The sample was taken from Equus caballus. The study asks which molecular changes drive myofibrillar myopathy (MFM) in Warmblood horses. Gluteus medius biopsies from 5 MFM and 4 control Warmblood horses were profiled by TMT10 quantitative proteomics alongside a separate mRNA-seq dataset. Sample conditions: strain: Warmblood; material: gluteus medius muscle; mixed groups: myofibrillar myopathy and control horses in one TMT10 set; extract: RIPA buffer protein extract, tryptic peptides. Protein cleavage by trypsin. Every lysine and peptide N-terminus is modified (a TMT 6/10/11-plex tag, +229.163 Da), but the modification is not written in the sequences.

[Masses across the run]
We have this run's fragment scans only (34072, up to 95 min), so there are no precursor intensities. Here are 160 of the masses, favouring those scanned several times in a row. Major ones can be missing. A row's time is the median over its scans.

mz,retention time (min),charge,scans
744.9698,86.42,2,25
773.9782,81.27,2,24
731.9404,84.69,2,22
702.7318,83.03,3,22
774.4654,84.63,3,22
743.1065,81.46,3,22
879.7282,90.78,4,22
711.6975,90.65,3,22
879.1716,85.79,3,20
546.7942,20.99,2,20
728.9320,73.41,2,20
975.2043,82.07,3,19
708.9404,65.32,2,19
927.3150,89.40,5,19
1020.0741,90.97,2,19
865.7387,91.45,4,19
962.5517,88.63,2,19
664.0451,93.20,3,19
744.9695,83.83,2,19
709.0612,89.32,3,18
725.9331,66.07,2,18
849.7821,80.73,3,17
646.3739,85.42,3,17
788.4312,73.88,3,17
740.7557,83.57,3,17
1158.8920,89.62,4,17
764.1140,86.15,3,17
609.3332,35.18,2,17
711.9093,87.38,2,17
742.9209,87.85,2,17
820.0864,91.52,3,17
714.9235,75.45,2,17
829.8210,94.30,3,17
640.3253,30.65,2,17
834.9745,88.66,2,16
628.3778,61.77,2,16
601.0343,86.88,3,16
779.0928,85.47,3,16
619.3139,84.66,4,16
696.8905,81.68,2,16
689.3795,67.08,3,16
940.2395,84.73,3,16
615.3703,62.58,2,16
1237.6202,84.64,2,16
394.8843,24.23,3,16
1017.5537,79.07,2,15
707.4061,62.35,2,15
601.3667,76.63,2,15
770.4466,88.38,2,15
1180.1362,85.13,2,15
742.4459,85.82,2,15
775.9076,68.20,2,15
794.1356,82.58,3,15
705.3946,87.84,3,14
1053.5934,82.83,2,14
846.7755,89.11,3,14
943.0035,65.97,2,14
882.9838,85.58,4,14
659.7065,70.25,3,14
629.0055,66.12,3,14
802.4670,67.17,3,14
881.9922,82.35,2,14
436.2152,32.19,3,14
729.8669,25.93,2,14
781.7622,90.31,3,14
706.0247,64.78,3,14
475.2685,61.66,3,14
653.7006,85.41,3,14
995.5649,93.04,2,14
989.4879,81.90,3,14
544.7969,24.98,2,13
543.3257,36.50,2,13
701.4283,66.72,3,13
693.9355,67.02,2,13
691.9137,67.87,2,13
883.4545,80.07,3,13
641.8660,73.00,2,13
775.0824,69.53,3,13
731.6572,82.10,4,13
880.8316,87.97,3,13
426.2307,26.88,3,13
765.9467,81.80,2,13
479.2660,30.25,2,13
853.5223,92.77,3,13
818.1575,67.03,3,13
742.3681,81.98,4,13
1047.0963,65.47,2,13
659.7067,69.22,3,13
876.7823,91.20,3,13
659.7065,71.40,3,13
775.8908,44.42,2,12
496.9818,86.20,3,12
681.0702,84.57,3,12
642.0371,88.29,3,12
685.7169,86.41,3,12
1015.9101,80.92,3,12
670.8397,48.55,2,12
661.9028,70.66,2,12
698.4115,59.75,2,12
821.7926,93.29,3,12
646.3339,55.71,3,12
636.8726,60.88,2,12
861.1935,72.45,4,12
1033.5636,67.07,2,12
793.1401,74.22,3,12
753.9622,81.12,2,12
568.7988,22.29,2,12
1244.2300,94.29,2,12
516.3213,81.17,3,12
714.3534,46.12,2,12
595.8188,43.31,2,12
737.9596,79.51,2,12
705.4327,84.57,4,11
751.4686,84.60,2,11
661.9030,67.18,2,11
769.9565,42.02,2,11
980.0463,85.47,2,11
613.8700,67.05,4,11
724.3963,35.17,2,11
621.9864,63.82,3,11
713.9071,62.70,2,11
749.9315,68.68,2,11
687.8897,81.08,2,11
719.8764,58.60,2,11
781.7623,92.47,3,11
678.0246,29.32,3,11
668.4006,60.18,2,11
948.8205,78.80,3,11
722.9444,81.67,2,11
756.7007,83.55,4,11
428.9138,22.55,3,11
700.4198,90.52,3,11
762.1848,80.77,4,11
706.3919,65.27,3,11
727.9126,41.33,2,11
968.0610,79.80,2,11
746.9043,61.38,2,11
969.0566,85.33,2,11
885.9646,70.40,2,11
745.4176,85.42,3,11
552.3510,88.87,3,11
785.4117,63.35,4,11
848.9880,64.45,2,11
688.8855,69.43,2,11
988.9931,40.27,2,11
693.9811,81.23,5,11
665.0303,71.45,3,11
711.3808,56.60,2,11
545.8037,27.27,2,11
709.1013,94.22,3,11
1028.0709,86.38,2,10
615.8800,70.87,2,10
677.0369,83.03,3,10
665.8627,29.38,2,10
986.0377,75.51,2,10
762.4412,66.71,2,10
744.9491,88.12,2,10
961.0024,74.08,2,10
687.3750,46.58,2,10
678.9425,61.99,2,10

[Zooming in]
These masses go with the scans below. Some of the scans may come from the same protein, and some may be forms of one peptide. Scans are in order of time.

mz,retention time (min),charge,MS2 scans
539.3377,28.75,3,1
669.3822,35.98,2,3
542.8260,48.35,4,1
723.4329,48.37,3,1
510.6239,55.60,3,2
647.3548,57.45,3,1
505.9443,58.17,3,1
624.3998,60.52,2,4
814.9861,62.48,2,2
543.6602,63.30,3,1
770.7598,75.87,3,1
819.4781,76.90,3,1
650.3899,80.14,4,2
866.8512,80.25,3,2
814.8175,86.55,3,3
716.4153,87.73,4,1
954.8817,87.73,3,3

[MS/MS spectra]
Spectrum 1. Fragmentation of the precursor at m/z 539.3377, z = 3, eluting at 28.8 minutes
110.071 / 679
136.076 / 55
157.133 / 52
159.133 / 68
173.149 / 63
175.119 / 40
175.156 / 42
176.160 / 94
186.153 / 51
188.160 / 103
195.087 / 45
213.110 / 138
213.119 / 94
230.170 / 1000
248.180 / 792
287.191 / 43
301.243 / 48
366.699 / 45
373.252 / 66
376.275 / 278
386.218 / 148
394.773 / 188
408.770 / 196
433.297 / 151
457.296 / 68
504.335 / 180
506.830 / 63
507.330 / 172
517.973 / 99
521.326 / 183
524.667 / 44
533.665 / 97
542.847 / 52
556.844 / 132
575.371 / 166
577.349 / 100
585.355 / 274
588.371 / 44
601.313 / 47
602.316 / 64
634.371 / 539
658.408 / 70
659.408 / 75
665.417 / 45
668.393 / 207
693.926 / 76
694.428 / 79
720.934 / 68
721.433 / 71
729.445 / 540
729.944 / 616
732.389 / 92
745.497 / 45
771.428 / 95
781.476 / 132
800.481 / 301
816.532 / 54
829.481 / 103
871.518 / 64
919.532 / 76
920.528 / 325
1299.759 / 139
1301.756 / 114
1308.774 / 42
ID: GTKAPQAAGK
Confidence in the match: high, 99%
Close rivals: nothing close
Protein: Obg-like ATPase 1 (OLA1, A0A9L0SBX0)
What each peak is: {"cleaved tag": 230.170, "b1": 287.191, "b3^2": 373.252, "y1": 376.275, "b4^2": 408.770, "y2": 433.297, "b5^2": 457.296, "y3": 504.335, "b6^2": 521.326, "prec-NH3^3": 533.665, "b7^2": 556.844, "y4": 575.371, "y9^2": 665.417, "b3": 745.497, "y6": 800.481, "b4": 816.532, "y7": 871.518}

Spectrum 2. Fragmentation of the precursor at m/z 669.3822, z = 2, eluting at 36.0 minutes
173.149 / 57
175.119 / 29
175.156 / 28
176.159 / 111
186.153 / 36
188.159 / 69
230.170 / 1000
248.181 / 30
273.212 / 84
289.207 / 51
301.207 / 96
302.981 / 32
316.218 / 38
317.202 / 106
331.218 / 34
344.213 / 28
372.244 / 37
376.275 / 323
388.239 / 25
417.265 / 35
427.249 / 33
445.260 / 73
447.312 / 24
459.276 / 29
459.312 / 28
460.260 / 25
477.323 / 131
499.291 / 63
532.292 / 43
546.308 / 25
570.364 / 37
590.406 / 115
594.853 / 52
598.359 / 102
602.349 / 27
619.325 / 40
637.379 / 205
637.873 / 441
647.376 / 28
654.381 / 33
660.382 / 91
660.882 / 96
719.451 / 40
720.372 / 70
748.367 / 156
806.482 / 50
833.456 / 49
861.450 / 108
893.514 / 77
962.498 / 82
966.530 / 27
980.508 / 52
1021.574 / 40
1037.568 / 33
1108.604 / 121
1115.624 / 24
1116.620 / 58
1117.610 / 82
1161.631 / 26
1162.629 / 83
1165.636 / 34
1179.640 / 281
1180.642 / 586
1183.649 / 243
ID: SQSSELTK
Confidence in the match: high, 99%
Close rivals: nothing close
Protein: HBS1-like protein (HBS1L, A0A9L0RHR0)
What each peak is: {"cleaved tag": 230.170, "a1": 289.207, "b1": 317.202, "y1": 376.275, "a2": 417.265, "b2-H2O": 427.249, "b2": 445.260, "y2-H2O": 459.312, "y2": 477.323, "b3": 532.292, "y3": 590.406, "b4": 619.325, "prec-H2O^2": 660.382, "prec-H2O^2+i": 660.882, "y4": 719.451, "a5": 720.372, "b5": 748.367, "y5": 806.482, "a6": 833.456, "b6": 861.450, "y6": 893.514, "b7": 962.498, "y7": 1021.574}

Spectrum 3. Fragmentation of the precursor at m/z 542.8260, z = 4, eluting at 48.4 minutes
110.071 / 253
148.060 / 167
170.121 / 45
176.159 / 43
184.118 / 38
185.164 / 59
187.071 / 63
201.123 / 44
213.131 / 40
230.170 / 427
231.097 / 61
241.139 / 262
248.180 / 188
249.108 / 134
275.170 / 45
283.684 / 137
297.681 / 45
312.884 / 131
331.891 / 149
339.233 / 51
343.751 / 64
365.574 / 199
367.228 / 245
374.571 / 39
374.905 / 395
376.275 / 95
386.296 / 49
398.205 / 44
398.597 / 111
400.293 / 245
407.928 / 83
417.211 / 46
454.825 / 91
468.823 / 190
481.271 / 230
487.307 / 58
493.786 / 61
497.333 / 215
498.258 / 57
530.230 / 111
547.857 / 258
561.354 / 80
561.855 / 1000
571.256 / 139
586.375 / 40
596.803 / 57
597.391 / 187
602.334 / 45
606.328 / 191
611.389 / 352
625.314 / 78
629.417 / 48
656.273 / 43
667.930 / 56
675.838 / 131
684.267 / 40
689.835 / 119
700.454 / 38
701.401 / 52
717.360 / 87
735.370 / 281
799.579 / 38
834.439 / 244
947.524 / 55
ID: KVLHGEVIVEKDD
Confidence in the match: high, 99%
Close rivals: nothing close
Protein: Very-long-chain (3R)-3-hydroxyacyl-CoA dehydratase (HACD1, F7DHR4)
What each peak is: {"imm(H)": 110.071, "internal-GE": 187.071, "cleaved tag": 230.170, "b4^3": 312.884, "b5^3": 331.891, "b2^2": 343.751, "b6^3": 374.905, "b3^2": 400.293, "b7^3": 407.928, "b4^2": 468.823, "internal-EK": 487.307, "b5^2": 497.333, "b6^2": 561.855, "internal-VEK": 586.375, "internal-EKD": 602.334, "y3": 606.328, "b7^2": 611.389, "b8^2": 667.930, "internal-VEKD": 701.401, "y4-H2O": 717.360, "y4": 735.370, "b3": 799.579, "y5": 834.439, "y6": 947.524}

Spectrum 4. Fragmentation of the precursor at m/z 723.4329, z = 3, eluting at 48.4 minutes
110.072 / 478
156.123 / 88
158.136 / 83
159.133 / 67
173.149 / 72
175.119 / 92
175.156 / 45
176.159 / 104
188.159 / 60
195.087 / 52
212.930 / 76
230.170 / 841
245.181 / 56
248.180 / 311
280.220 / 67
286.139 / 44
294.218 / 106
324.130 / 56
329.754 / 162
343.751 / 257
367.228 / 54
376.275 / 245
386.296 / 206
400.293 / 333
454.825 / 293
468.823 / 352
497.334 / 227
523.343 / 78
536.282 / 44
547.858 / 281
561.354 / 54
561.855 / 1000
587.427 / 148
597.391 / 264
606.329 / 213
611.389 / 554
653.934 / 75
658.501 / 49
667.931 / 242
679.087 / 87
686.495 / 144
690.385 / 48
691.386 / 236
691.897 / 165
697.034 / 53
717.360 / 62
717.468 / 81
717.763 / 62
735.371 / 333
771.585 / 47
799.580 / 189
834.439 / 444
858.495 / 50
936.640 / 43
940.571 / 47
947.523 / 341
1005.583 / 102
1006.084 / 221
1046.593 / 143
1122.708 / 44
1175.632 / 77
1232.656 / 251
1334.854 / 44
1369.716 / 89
Same neutral mass as scan 3, at another charge and at about the same time. Recurring here: that scan's b5^2, b6^2, b7^2, b8^2, y3, y4, y5 and y6.
ID: KVLHGEVIVEKDD
Confidence in the match: high, 99%
Close rivals: nothing close
Protein: Very-long-chain (3R)-3-hydroxyacyl-CoA dehydratase (HACD1, F7DHR4)
What each peak is: {"imm(H)": 110.072, "internal-HG": 195.087, "cleaved tag": 230.170, "internal-GEV": 286.139, "b1^2": 294.218, "internal-HGE": 324.130, "b2^2": 343.751, "b3^2": 400.293, "b4^2": 468.823, "b5^2": 497.334, "b6^2": 561.855, "b1": 587.427, "y3": 606.329, "b7^2": 611.389, "a2": 658.501, "b8^2": 667.931, "b2": 686.495, "y4-H2O": 717.360, "b9^2": 717.468, "prec-NH3^3": 717.763, "y4": 735.371, "a3": 771.585, "b3": 799.580, "y5": 834.439, "b4": 936.640, "y6": 947.523, "y7": 1046.593, "b6": 1122.708, "y8": 1175.632, "y9": 1232.656, "b8": 1334.854, "y10": 1369.716}

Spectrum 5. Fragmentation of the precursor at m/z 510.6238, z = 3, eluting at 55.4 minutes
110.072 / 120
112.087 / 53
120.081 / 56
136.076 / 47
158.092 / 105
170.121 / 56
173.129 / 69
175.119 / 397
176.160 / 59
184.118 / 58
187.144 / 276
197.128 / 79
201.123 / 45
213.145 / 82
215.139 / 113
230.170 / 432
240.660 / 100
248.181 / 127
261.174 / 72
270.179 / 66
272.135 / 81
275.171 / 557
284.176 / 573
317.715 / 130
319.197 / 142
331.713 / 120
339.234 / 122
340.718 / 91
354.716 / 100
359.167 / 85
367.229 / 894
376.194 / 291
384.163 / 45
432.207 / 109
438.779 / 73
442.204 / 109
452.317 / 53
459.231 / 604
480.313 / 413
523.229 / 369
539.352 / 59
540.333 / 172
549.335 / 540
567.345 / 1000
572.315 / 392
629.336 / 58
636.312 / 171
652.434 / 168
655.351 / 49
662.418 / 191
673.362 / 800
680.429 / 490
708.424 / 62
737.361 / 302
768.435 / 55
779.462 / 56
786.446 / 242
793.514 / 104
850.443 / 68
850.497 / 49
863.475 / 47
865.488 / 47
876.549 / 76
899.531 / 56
ID: HLSLLTIM[+15.9949]SNR
Confidence in the match: high, 99%
Close rivals: nothing close
Protein: Vitamin D-binding protein (GC, F6T0P6)
What each peak is: {"imm(H)": 110.072, "imm(R-NH3)": 112.087, "y1-NH3": 158.092, "internal-LS-CO": 173.129, "y1": 175.119, "b1^2": 184.118, "internal-LT-CO": 187.144, "internal-LT-H2O": 197.128, "internal-LS": 201.123, "internal-LT": 215.139, "cleaved tag": 230.170, "b2^2": 240.660, "y2-NH3": 272.135, "b3-H2O^2": 275.171, "b3^2": 284.176, "b4-H2O^2": 331.713, "a1": 339.234, "b4^2": 340.718, "y3-NH3": 359.167, "b1": 367.229, "y3": 376.194, "b6-H2O^2": 438.779, "a2": 452.317, "y4-CH4SO": 459.231, "b2": 480.313, "y4": 523.229, "a3": 539.352, "b3-H2O": 549.335, "b3": 567.345, "y5-CH4SO": 572.315, "y5": 636.312, "a4": 652.434, "b4-H2O": 662.418, "y6-CH4SO": 673.362, "b4": 680.429, "y6": 737.361, "y7-CH4SO": 786.446, "b5": 793.514, "y7": 850.443, "b6-H2O": 876.549, "y8-CH4SO": 899.531}

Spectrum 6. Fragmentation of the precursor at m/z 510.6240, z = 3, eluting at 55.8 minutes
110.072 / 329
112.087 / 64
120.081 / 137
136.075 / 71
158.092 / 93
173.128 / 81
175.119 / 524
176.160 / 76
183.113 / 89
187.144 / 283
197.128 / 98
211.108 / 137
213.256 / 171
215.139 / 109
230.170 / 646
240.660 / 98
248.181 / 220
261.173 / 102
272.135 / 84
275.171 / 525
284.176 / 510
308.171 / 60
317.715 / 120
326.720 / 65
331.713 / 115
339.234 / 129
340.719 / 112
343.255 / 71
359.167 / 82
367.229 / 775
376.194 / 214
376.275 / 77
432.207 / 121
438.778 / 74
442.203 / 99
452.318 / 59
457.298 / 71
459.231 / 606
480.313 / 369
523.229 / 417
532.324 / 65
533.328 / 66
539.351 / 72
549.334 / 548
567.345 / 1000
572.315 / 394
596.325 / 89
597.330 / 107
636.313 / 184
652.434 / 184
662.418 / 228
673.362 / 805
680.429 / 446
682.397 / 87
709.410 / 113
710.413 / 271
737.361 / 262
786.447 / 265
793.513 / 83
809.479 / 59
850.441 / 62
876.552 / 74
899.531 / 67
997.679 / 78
The same precursor as scan 5 and at about the same time. Recurring here: scan 5's b4^2, b5, y1, y3, y4, y5, y6 and y7.
ID: HLSLLTIM[+15.9949]SNR
Confidence in the match: high, 99%
Close rivals: nothing close
Protein: Vitamin D-binding protein (GC, F6T0P6)
What each peak is: {"imm(H)": 110.072, "imm(R-NH3)": 112.087, "y1-NH3": 158.092, "y1": 175.119, "internal-LT-CO": 187.144, "internal-LT-H2O": 197.128, "internal-LT": 215.139, "cleaved tag": 230.170, "b2^2": 240.660, "y2-NH3": 272.135, "b3-H2O^2": 275.171, "b3^2": 284.176, "b4-H2O^2": 331.713, "a1": 339.234, "b4^2": 340.719, "y3-NH3": 359.167, "b1": 367.229, "y3": 376.194, "b6-H2O^2": 438.778, "a2": 452.318, "y4-CH4SO": 459.231, "b2": 480.313, "y4": 523.229, "a3": 539.351, "b3-H2O": 549.334, "b3": 567.345, "y5-CH4SO": 572.315, "y5": 636.313, "a4": 652.434, "b4-H2O": 662.418, "y6-CH4SO": 673.362, "b4": 680.429, "y6": 737.361, "y7-CH4SO": 786.447, "b5": 793.513, "y7": 850.441, "b6-H2O": 876.552, "y8-CH4SO": 899.531}

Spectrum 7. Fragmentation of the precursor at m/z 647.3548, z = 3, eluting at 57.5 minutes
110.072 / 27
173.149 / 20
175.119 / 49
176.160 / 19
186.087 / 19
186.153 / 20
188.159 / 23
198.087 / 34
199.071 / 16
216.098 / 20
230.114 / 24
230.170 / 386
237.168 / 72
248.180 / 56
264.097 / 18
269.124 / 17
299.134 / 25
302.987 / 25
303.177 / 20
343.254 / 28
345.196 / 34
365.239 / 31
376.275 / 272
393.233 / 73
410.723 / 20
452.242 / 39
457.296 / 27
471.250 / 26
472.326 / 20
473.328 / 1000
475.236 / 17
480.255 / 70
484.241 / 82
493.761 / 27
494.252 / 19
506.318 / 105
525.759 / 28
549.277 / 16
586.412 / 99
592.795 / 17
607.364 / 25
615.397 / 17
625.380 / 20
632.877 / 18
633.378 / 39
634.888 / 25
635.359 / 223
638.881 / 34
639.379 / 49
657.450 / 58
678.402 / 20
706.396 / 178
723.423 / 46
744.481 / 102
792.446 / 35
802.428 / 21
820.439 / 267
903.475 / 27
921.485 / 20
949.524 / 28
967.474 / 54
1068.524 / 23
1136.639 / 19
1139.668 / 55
ID: YLEANM[+15.9949]TQSALPK
Confidence in the match: high, 99%
Close rivals: nothing close
Protein: Obg-like ATPase 1 (OLA1, A0A9L0SBX0)
What each peak is: {"internal-AN": 186.087, "internal-QS-H2O": 198.087, "internal-QS": 216.098, "internal-TQ": 230.114, "cleaved tag": 230.170, "y2^2": 237.168, "a1": 365.239, "y1": 376.275, "b1": 393.233, "y2": 473.328, "b2": 506.318, "y3": 586.412, "a3": 607.364, "b3": 635.359, "y4": 657.450, "a4": 678.402, "b4": 706.396, "y5": 744.481, "a5": 792.446, "b5-H2O": 802.428, "b5": 820.439, "b6-CH4SO": 903.475, "b6": 967.474, "b7": 1068.524}

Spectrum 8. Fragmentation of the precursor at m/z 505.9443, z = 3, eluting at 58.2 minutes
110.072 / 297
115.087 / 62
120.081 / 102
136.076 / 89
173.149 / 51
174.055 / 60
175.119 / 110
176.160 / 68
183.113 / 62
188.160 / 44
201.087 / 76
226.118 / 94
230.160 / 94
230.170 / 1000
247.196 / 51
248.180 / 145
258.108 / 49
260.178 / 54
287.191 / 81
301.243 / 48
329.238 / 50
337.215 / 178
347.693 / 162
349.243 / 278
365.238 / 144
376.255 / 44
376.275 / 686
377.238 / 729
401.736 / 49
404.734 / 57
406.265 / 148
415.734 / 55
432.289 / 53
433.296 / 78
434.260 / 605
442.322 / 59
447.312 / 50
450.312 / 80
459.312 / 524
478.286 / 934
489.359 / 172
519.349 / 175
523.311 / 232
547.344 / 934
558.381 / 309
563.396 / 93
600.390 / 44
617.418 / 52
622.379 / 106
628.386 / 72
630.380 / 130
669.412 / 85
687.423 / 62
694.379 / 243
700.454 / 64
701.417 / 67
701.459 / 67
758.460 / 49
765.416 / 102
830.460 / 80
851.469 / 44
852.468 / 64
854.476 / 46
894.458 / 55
ID: GFIM[+15.9949]AEVM[+15.9949]K
Confidence in the match: high, 99%
Close rivals: nothing close
Protein: Obg-like ATPase 1 (OLA1, A0A9L0SBX0)
What each peak is: {"imm(F)": 120.081, "cleaved tag": 230.170, "b1": 287.191, "y1": 376.275, "a2": 406.265, "b2": 434.260, "y2-CH4SO": 459.312, "a3": 519.349, "y2": 523.311, "b3": 547.344, "y3-CH4SO": 558.381, "y3": 622.379, "b4-CH4SO": 630.380, "y4-CH4SO": 687.423, "b4": 694.379, "b5-CH4SO": 701.417, "y5-CH4SO": 758.460, "b5": 765.416, "b6-CH4SO": 830.460, "b6": 894.458}

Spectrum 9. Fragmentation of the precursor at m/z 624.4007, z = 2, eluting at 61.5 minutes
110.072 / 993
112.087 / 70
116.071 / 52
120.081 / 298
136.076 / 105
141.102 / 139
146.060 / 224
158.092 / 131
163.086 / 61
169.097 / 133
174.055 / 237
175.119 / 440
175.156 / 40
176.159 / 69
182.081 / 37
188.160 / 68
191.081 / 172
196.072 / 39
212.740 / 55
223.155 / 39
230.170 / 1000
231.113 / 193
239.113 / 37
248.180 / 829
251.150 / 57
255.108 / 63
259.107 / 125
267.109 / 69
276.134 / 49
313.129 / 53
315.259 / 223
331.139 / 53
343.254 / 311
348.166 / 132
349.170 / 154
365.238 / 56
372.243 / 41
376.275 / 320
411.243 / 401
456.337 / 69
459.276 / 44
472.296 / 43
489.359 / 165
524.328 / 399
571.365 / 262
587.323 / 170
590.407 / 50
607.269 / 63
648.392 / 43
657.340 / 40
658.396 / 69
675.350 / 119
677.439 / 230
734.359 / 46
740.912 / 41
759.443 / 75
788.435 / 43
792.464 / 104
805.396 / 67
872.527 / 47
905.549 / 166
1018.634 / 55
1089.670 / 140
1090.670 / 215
ID: ILDSTLK
Confidence in the match: high, 98%
Close rivals: nothing close
Protein: Vitamin D-binding protein (GC, F6T0P6)
What each peak is: {"cleaved tag": 230.170, "a1": 315.259, "b1": 343.254, "y1": 376.275, "b2": 456.337, "y2": 489.359, "b3": 571.365, "y3": 590.407, "b4": 658.396, "y4": 677.439, "b5": 759.443, "y5": 792.464, "b6": 872.527, "y6": 905.549}

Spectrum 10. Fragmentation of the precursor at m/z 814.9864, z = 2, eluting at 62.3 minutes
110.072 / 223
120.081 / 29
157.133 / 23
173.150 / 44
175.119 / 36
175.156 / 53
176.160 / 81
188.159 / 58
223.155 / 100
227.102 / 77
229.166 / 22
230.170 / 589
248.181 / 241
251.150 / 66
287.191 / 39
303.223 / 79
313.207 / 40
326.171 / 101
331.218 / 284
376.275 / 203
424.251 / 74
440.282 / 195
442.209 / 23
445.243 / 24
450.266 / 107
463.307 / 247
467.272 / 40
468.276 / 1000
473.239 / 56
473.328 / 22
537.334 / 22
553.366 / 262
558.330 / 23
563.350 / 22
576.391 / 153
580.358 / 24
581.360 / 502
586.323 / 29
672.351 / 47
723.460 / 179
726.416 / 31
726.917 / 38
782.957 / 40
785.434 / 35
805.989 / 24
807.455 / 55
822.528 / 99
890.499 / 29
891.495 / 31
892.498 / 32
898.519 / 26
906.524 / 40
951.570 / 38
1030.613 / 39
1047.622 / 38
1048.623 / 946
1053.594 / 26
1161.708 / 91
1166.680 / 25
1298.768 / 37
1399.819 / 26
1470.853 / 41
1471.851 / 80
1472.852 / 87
ID: THIPEVFLSK
Confidence in the match: high, 99%
Close rivals: nothing close
Protein: Vitamin D-binding protein (GC, F6T0P6)
What each peak is: {"imm(H)": 110.072, "imm(F)": 120.081, "internal-HI-CO": 223.155, "internal-PE": 227.102, "cleaved tag": 230.170, "internal-HI": 251.150, "a1": 303.223, "internal-PEV": 326.171, "b1": 331.218, "y1": 376.275, "a2": 440.282, "b2-H2O": 450.266, "y2": 463.307, "b2": 468.276, "internal-PEVF": 473.239, "a3": 553.366, "b3-H2O": 563.350, "y3": 576.391, "b3": 581.360, "internal-PEVFL": 586.323, "y4": 723.460, "prec-H2O^2": 805.989, "b5": 807.455, "y5": 822.528, "b6": 906.524, "y6": 951.570, "y7-H2O": 1030.613, "y7": 1048.623, "b7": 1053.594, "y8": 1161.708, "b8": 1166.680, "y9": 1298.768}

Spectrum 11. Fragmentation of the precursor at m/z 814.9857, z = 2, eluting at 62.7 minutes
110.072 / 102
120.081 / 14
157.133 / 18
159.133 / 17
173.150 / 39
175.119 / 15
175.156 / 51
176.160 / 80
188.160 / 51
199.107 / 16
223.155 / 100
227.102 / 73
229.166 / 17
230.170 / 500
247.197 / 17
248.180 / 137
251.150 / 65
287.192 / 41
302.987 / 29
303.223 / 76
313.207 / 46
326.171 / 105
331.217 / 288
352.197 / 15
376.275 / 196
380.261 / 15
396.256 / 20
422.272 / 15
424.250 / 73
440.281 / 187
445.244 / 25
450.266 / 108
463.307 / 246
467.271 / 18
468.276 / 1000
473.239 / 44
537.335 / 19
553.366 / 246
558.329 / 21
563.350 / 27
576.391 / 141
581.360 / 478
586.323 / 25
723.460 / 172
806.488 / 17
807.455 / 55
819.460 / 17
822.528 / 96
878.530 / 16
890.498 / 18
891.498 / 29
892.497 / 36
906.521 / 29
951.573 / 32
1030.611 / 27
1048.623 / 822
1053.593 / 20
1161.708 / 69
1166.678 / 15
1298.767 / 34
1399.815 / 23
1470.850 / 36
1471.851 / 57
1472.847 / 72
Same precursor as scan 10 and at about the same time. Recurring here: that scan's y2, y3, y4, y5, y6, y7, y8 and y9.
ID: THIPEVFLSK
Confidence in the match: high, 99%
Close rivals: nothing close
Protein: Vitamin D-binding protein (GC, F6T0P6)
What each peak is: {"imm(H)": 110.072, "imm(F)": 120.081, "internal-PE-CO": 199.107, "internal-HI-CO": 223.155, "internal-PE": 227.102, "cleaved tag": 230.170, "internal-HI": 251.150, "a1": 303.223, "internal-PEV": 326.171, "b1": 331.217, "y1": 376.275, "a2": 440.281, "b2-H2O": 450.266, "y2": 463.307, "b2": 468.276, "internal-PEVF": 473.239, "a3": 553.366, "b3-H2O": 563.350, "y3": 576.391, "b3": 581.360, "internal-PEVFL": 586.323, "y4": 723.460, "b5": 807.455, "y5": 822.528, "a6": 878.530, "b6": 906.521, "y6": 951.573, "y7-H2O": 1030.611, "y7": 1048.623, "b7": 1053.593, "y8": 1161.708, "b8": 1166.678, "y9": 1298.767}

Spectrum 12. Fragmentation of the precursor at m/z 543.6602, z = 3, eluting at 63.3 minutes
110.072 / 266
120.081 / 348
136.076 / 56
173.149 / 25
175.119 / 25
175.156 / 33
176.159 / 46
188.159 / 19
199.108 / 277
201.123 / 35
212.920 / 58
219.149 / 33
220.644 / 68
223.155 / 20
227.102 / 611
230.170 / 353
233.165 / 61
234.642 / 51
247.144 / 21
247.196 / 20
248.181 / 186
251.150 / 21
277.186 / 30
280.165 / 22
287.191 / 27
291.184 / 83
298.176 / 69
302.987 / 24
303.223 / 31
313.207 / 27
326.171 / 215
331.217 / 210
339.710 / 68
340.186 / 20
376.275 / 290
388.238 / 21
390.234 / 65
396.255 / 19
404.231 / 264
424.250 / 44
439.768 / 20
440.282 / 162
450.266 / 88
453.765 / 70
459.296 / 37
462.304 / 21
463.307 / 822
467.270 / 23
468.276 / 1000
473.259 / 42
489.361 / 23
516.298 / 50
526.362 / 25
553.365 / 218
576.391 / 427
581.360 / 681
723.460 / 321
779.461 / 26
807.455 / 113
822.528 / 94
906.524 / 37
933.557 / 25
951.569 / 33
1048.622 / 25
The same neutral mass as scan 10, at another charge. Shared peaks include that scan's b6, y1, y2, y3, y4, y5, y6 and y7.
ID: THIPEVFLSK
Confidence in the match: high, 99%
Close rivals: nothing close
Protein: Vitamin D-binding protein (GC, F6T0P6)
What each peak is: {"imm(H)": 110.072, "imm(F)": 120.081, "internal-PE-CO": 199.108, "internal-LS": 201.123, "internal-VF-CO": 219.149, "y2-H2O^2": 223.155, "internal-PE": 227.102, "cleaved tag": 230.170, "b2^2": 234.642, "internal-VF": 247.144, "internal-HI": 251.150, "b3^2": 291.184, "a1": 303.223, "internal-PEV": 326.171, "b1": 331.217, "b4^2": 339.710, "internal-IPE": 340.186, "y1": 376.275, "b5^2": 404.231, "a2": 440.282, "b2-H2O": 450.266, "b6^2": 453.765, "y2": 463.307, "b2": 468.276, "y7-NH3^2": 516.298, "a3": 553.365, "y3": 576.391, "b3": 581.360, "y4": 723.460, "a5": 779.461, "b5": 807.455, "y5": 822.528, "b6": 906.524, "y6-H2O": 933.557, "y6": 951.569, "y7": 1048.622}

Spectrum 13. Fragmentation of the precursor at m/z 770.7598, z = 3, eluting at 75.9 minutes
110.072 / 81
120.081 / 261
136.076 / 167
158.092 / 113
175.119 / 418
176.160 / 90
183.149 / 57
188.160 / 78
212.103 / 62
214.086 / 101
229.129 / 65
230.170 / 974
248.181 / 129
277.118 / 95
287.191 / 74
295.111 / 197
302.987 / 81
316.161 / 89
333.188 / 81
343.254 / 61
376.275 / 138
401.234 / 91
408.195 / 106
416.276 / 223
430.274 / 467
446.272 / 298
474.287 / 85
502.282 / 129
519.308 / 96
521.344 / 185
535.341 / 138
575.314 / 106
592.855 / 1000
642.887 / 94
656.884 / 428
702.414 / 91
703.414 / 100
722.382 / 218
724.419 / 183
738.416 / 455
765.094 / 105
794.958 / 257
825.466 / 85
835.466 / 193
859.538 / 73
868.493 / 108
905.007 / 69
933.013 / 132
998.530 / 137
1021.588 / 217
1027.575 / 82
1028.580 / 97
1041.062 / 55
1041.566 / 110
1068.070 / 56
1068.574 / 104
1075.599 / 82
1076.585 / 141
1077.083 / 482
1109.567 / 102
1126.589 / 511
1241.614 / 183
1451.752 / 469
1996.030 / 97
ID: GNTKPIDQYIFELSAR
Confidence in the match: high, 99%
Close rivals: nothing close
Protein: Vitamin D-binding protein (GC, F6T0P6)
What each peak is: {"imm(F)": 120.081, "imm(Y)": 136.076, "y1-NH3": 158.092, "y1": 175.119, "y2-NH3": 229.129, "cleaved tag": 230.170, "internal-FE": 277.118, "b1": 287.191, "y3-NH3": 316.161, "y3": 333.188, "b2": 401.234, "b4^2": 430.274, "y4": 446.272, "a3": 474.287, "b3": 502.282, "b6^2": 535.341, "y5": 575.314, "b7^2": 592.855, "b8^2": 656.884, "y6": 722.382, "b9^2": 738.416, "prec-NH3^3": 765.094, "b10^2": 794.958, "y7": 835.466, "b4": 859.538, "b11^2": 868.493, "y13^2": 905.007, "b12^2": 933.013, "y8": 998.530, "y9-NH3": 1109.567, "y9": 1126.589, "y10": 1241.614, "y12": 1451.752}

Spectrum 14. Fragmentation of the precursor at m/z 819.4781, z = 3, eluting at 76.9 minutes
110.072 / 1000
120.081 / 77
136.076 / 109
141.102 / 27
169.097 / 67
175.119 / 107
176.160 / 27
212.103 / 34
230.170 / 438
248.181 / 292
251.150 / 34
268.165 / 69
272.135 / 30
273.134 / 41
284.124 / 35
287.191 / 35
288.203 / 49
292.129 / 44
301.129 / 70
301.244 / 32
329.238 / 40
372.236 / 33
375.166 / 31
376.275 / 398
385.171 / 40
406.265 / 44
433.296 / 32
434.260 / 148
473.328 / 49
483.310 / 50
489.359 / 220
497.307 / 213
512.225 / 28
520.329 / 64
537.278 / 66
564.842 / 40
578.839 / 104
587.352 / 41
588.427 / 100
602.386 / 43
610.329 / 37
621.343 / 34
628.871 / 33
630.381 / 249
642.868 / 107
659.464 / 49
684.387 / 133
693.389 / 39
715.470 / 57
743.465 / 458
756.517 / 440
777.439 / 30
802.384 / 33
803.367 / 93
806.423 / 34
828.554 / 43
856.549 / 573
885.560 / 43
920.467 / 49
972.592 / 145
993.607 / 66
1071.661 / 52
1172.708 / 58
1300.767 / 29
ID: GFPVLLHYQTVSEPAVIK
Confidence in the match: high, 99%
Close rivals: nothing close
Protein: HBS1-like protein (HBS1L, A0A9L0RHR0)
What each peak is: {"imm(H)": 110.072, "imm(F)": 120.081, "imm(Y)": 136.076, "internal-PA-CO": 141.102, "internal-PA": 169.097, "cleaved tag": 230.170, "internal-LH": 251.150, "internal-PAV": 268.165, "internal-HY-CO": 273.134, "b1": 287.191, "internal-YQ": 292.129, "internal-HY": 301.129, "y1": 376.275, "internal-SEPA": 385.171, "a2": 406.265, "b2": 434.260, "y2": 489.359, "b7^2": 497.307, "b8^2": 578.839, "y3": 588.427, "a4": 602.386, "b4": 630.381, "b9^2": 642.868, "y4": 659.464, "b10-H2O^2": 684.387, "b10^2": 693.389, "a5": 715.470, "b5": 743.465, "y5": 756.517, "b12-H2O^2": 777.439, "a6": 828.554, "b6": 856.549, "y6": 885.560, "y7": 972.592, "b7": 993.607, "y8": 1071.661, "y9": 1172.708, "y10": 1300.767}

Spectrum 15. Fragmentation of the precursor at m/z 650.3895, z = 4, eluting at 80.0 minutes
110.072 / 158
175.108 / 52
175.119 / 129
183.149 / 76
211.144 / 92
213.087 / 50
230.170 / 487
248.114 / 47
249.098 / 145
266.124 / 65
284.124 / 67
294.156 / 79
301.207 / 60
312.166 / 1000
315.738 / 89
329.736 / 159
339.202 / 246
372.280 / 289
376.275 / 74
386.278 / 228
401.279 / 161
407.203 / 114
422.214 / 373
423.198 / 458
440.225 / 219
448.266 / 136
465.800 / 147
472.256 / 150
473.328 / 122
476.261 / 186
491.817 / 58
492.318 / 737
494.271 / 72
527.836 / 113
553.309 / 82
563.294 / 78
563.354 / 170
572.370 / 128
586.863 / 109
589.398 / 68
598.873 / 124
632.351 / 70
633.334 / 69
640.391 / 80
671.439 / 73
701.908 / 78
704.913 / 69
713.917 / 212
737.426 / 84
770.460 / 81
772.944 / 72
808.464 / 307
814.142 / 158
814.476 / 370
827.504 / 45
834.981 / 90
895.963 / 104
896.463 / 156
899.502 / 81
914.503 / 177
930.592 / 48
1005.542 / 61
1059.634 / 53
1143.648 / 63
ID: AKLPDAAATELEELVGKR
Confidence in the match: high, 99%
Close rivals: nothing close
Protein: Vitamin D-binding protein (GC, F6T0P6)
What each peak is: {"y1": 175.119, "cleaved tag": 230.170, "internal-PDA": 284.124, "b1": 301.207, "b2^2": 329.736, "b3^2": 386.278, "y5^2": 401.279, "y6^2": 465.800, "b5^2": 492.318, "b6^2": 527.836, "b7^2": 563.354, "y3-NH3": 572.370, "y8^2": 586.863, "y3": 589.398, "b8^2": 598.873, "b9-H2O^2": 640.391, "y4-NH3": 671.439, "y10^2": 701.908, "b10-H2O^2": 704.913, "b10^2": 713.917, "y11^2": 737.426, "b11^2": 770.460, "y12^2": 772.944, "y13^2": 808.464, "b12^2": 834.981, "b13^2": 899.502, "y15^2": 914.503, "y6": 930.592, "y7": 1059.634}

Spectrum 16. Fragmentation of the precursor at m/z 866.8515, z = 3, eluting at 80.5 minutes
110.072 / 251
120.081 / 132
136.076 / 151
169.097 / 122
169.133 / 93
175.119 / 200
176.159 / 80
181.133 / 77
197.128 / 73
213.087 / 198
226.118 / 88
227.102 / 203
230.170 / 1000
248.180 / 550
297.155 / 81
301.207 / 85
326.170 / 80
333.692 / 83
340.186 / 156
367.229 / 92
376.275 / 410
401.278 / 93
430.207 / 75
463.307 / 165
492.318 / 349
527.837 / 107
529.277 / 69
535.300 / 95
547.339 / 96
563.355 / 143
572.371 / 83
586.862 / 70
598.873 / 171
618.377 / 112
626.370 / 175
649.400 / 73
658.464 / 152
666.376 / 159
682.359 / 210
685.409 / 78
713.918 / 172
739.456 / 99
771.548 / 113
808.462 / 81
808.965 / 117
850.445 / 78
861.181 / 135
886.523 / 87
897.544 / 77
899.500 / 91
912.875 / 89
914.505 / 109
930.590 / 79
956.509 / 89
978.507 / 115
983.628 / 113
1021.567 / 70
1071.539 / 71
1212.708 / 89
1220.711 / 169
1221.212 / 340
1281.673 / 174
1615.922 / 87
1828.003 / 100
Same neutral mass as scan 15, in a different charge state. The peaks in common include scan 15's b10^2, b13^2, y1, y5^2, y6, y8^2, y13^2 and y15^2.
ID: AKLPDAAATELEELVGKR
Confidence in the match: high, 99%
Close rivals: nothing close
Protein: Vitamin D-binding protein (GC, F6T0P6)
What each peak is: {"y1": 175.119, "cleaved tag": 230.170, "b1": 301.207, "internal-LPD": 326.170, "y5^2": 401.278, "b5^2": 492.318, "b6^2": 527.837, "b7^2": 563.355, "y3-NH3": 572.371, "y8^2": 586.862, "b8^2": 598.873, "b9^2": 649.400, "b2": 658.464, "b10^2": 713.918, "b3": 771.548, "y13^2": 808.462, "y13^2+i": 808.965, "prec-NH3^3": 861.181, "b13^2": 899.500, "y15^2": 914.505, "y6": 930.590, "b5": 983.628, "b17^2": 1212.708, "y13": 1615.922, "y15": 1828.003}
Further peaks fit a co-eluting peptide: HIADLAGNPDLVLPVPAFNVINGGSHAGNK (4+), giving y1 376.275, y3 547.339, y4 618.377, b4 666.376, y8 956.509, b8 1021.567

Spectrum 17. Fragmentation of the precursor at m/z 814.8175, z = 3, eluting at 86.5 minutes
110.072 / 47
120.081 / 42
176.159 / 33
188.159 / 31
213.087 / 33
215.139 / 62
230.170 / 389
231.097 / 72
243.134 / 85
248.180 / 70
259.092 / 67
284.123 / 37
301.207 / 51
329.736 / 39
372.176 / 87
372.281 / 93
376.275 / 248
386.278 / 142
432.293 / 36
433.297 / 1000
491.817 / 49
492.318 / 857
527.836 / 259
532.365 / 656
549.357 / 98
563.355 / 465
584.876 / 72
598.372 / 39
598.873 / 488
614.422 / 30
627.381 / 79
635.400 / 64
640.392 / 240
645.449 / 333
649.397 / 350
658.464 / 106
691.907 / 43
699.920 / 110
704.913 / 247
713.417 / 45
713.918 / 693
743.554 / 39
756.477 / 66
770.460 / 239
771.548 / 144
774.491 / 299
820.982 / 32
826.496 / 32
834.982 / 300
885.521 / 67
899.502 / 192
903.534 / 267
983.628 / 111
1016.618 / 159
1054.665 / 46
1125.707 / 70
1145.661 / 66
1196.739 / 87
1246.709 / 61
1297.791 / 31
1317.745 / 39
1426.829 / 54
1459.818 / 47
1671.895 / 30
Relative to scan 15, this peptide measures about 156.10 Da lighter. Shared peaks include scan 15's b5^2, b6^2, b7^2, b8^2, b10^2, b11^2, b12^2 and b13^2. Shifted by that mass: scan 15's y3 to 433.297 (y2 here), y6 to 774.491 (y5 here), y7 to 903.534 (y6 here).
ID: AKLPDAAATELEELVGK
Confidence in the match: high, 99%
Close rivals: nothing close
Protein: Vitamin D-binding protein (GC, F6T0P6)
What each peak is: {"internal-PD": 213.087, "internal-EL-CO": 215.139, "cleaved tag": 230.170, "internal-TE": 231.097, "internal-EL": 243.134, "internal-EE": 259.092, "internal-PDA": 284.123, "b1": 301.207, "b2^2": 329.736, "internal-ELE": 372.176, "y1": 376.275, "b3^2": 386.278, "y2": 433.297, "b5^2": 492.318, "b6^2": 527.836, "y3": 532.365, "b7^2": 563.355, "b8^2": 598.873, "b9-H2O^2": 640.392, "y4": 645.449, "b9^2": 649.397, "b2": 658.464, "b10-H2O^2": 704.913, "b10^2": 713.918, "a3": 743.554, "y5-H2O": 756.477, "b11^2": 770.460, "b3": 771.548, "y5": 774.491, "b12^2": 834.982, "y6-H2O": 885.521, "b13^2": 899.502, "y6": 903.534, "b5": 983.628, "y7": 1016.618, "b6": 1054.665, "b7": 1125.707, "y8": 1145.661, "b8": 1196.739, "y9": 1246.709, "b9": 1297.791, "y10": 1317.745, "b10": 1426.829, "y12": 1459.818, "y14": 1671.895}

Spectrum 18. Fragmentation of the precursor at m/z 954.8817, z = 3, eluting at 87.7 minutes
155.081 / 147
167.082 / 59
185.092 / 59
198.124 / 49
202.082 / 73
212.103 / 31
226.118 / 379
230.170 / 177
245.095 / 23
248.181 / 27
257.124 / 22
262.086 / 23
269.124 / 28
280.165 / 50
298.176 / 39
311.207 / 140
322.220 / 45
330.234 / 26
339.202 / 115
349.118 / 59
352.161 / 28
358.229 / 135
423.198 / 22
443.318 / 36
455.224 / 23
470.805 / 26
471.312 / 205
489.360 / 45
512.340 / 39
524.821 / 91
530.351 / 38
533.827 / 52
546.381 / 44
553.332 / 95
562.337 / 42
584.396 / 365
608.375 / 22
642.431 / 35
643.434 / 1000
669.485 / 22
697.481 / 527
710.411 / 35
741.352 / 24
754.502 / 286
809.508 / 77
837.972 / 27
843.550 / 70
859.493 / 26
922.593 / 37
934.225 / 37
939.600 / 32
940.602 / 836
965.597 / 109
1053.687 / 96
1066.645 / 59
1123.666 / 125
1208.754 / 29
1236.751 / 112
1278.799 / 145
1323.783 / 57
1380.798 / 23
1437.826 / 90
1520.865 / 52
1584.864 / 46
ID: QILLGPNTGLSGGM[+15.9949]PGALPSLPGKL
Confidence in the match: high, 99%
Close rivals: nothing close
Protein: Mitochondrial import receptor subunit TOM22 homolog (TOMM22, A0A3Q2LEX1)
What each peak is: {"internal-GP": 155.081, "internal-PS-H2O": 167.082, "internal-PS": 185.092, "internal-SGG": 202.082, "internal-PN": 212.103, "internal-PGA": 226.118, "cleaved tag": 230.170, "internal-M[+15.9949]P": 245.095, "internal-GGM[+15.9949]": 262.086, "internal-GPN": 269.124, "internal-LPS-H2O": 280.165, "internal-LPS": 298.176, "y4^2": 322.220, "a1": 330.234, "internal-PGAL": 339.202, "internal-SGGM[+15.9949]": 349.118, "b1": 358.229, "a2": 443.318, "y7^2": 470.805, "b2": 471.312, "y2": 489.360, "internal-PGK": 512.340, "y3": 546.381, "b3": 584.396, "y4": 643.434, "a4": 669.485, "b4": 697.481, "b5": 754.502, "internal-PSLPGK": 809.508, "y6": 843.550, "y7-H2O": 922.593, "y7": 940.602, "b7": 965.597, "y8": 1053.687, "b8": 1066.645, "b9": 1123.666, "a10": 1208.754, "b10": 1236.751, "y11": 1278.799, "b11": 1323.783, "b12": 1380.798, "b13": 1437.826, "b14-CH4SO": 1520.865, "b14": 1584.864}

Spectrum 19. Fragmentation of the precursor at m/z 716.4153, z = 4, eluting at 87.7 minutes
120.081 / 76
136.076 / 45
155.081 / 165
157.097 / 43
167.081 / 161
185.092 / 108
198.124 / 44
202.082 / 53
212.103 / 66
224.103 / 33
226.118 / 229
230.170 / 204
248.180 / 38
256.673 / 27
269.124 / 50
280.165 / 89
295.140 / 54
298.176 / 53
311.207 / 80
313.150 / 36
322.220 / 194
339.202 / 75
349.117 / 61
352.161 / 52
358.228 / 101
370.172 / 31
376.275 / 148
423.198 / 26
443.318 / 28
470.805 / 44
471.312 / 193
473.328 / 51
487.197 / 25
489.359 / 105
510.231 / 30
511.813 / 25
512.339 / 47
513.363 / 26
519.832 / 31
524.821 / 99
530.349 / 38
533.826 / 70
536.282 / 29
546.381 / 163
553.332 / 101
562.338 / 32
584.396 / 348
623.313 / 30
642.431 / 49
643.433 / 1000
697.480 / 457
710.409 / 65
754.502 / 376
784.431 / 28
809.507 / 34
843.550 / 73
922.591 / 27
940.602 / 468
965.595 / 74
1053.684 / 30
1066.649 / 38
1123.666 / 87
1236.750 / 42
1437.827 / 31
The same neutral mass as scan 18, at another charge and at about the same time. The peaks in common include that scan's y2, y3, y4, y4^2, y6, y7, y7^2 and y8.
ID: QILLGPNTGLSGGM[+15.9949]PGALPSLPGKL
Confidence in the match: high, 99%
Close rivals: nothing close
Protein: Mitochondrial import receptor subunit TOM22 homolog (TOMM22, A0A3Q2LEX1)
What each peak is: {"internal-GP": 155.081, "internal-PS-CO": 157.097, "internal-PS-H2O": 167.081, "internal-PS": 185.092, "internal-SGG": 202.082, "internal-PN": 212.103, "internal-PGA": 226.118, "cleaved tag": 230.170, "internal-GPN": 269.124, "internal-LPS-H2O": 280.165, "internal-PNT-H2O": 295.140, "internal-LPS": 298.176, "internal-PNT": 313.150, "y4^2": 322.220, "internal-PGAL": 339.202, "internal-SGGM[+15.9949]": 349.117, "b1": 358.228, "internal-GPNT": 370.172, "a2": 443.318, "y7^2": 470.805, "b2": 471.312, "y2": 489.359, "internal-PGK": 512.339, "y3": 546.381, "b3": 584.396, "y4": 643.433, "b4": 697.480, "b5": 754.502, "internal-PSLPGK": 809.507, "y6": 843.550, "y7-H2O": 922.591, "y7": 940.602, "b7": 965.595, "y8": 1053.684, "b8": 1066.649, "b9": 1123.666, "b10": 1236.750, "b13": 1437.827}

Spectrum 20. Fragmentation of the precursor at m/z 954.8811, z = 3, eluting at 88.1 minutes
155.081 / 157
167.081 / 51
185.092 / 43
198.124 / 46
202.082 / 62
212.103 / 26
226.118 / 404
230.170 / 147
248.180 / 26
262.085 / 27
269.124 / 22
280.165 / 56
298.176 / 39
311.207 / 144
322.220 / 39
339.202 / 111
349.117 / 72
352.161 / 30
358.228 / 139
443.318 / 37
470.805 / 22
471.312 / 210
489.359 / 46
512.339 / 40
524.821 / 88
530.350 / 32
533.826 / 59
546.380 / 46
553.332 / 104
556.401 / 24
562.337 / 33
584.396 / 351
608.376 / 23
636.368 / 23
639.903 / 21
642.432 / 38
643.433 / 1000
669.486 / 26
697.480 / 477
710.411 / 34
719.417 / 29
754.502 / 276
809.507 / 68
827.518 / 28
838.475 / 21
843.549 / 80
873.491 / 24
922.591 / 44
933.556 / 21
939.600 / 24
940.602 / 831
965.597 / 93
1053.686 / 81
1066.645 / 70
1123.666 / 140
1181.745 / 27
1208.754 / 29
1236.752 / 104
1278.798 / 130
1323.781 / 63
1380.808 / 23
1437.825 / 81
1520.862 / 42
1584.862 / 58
The same precursor as scan 18 and at about the same time. Recurring here: scan 18's y3, y4, y4^2, y6, y7, y7^2, y8 and y11.
ID: QILLGPNTGLSGGM[+15.9949]PGALPSLPGKL
Confidence in the match: high, 99%
Close rivals: nothing close
Protein: Mitochondrial import receptor subunit TOM22 homolog (TOMM22, A0A3Q2LEX1)
What each peak is: {"internal-GP": 155.081, "internal-PS-H2O": 167.081, "internal-PS": 185.092, "internal-SGG": 202.082, "internal-PN": 212.103, "internal-PGA": 226.118, "cleaved tag": 230.170, "internal-GGM[+15.9949]": 262.085, "internal-GPN": 269.124, "internal-LPS-H2O": 280.165, "internal-LPS": 298.176, "y4^2": 322.220, "internal-PGAL": 339.202, "internal-SGGM[+15.9949]": 349.117, "b1": 358.228, "a2": 443.318, "y7^2": 470.805, "b2": 471.312, "y2": 489.359, "internal-PGK": 512.339, "y3": 546.380, "a3": 556.401, "b3": 584.396, "y11^2": 639.903, "y4": 643.433, "a4": 669.486, "b4": 697.480, "b5": 754.502, "internal-PSLPGK": 809.507, "y6": 843.549, "y7-H2O": 922.591, "prec-CH4SO^3": 933.556, "y7": 940.602, "b7": 965.597, "y8": 1053.686, "b8": 1066.645, "b9": 1123.666, "y10": 1181.745, "a10": 1208.754, "b10": 1236.752, "y11": 1278.798, "b11": 1323.781, "b12": 1380.808, "b13": 1437.825, "b14-CH4SO": 1520.862, "b14": 1584.862}

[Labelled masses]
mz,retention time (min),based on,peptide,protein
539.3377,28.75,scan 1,GTKAPQAAGK,OLA1
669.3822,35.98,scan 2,SQSSELTK,HBS1L
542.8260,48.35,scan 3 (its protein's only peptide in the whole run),KVLHGEVIVEKDD,HACD1 (rests on one peptide)
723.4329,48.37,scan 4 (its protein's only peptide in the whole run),KVLHGEVIVEKDD,HACD1 (rests on one peptide)
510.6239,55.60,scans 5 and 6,HLSLLTIM[+15.9949]SNR,Vitamin D-binding protein (F6T0P6)
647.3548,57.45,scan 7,YLEANM[+15.9949]TQSALPK,OLA1
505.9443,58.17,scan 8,GFIM[+15.9949]AEVM[+15.9949]K,OLA1
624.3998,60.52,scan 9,ILDSTLK,Vitamin D-binding protein (F6T0P6)
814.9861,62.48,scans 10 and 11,THIPEVFLSK,Vitamin D-binding protein (F6T0P6)
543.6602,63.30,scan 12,THIPEVFLSK,Vitamin D-binding protein (F6T0P6)
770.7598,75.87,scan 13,GNTKPIDQYIFELSAR,Vitamin D-binding protein (F6T0P6)
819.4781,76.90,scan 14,GFPVLLHYQTVSEPAVIK,HBS1L
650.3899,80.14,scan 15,AKLPDAAATELEELVGKR,Vitamin D-binding protein (F6T0P6)
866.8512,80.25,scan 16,AKLPDAAATELEELVGKR,Vitamin D-binding protein (F6T0P6)
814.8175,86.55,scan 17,AKLPDAAATELEELVGK,Vitamin D-binding protein (F6T0P6)
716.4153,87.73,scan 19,QILLGPNTGLSGGM[+15.9949]PGALPSLPGKL,TOMM22
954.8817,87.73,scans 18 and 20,QILLGPNTGLSGGM[+15.9949]PGALPSLPGKL,TOMM22

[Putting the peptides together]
- Scans 1, 7 and 8: 3 peptides of Obg-like ATPase 1 (OLA1, A0A9L0SBX0). These scans cover residues 292-304, 334-343 and 351-359 of its 406 residues.
- Scans 2 and 14: 2 peptides of HBS1-like protein (HBS1L, A0A9L0RHR0). These scans cover residues 459-466 and 600-617 of its 686 residues.
- Scans 5, 6, 9, 10, 11, 12, 13, 15, 16 and 17: 6 peptides of Vitamin D-binding protein (GC, F6T0P6). These scans cover residues 222-232, 352-384 and 442-459 of its 488 residues.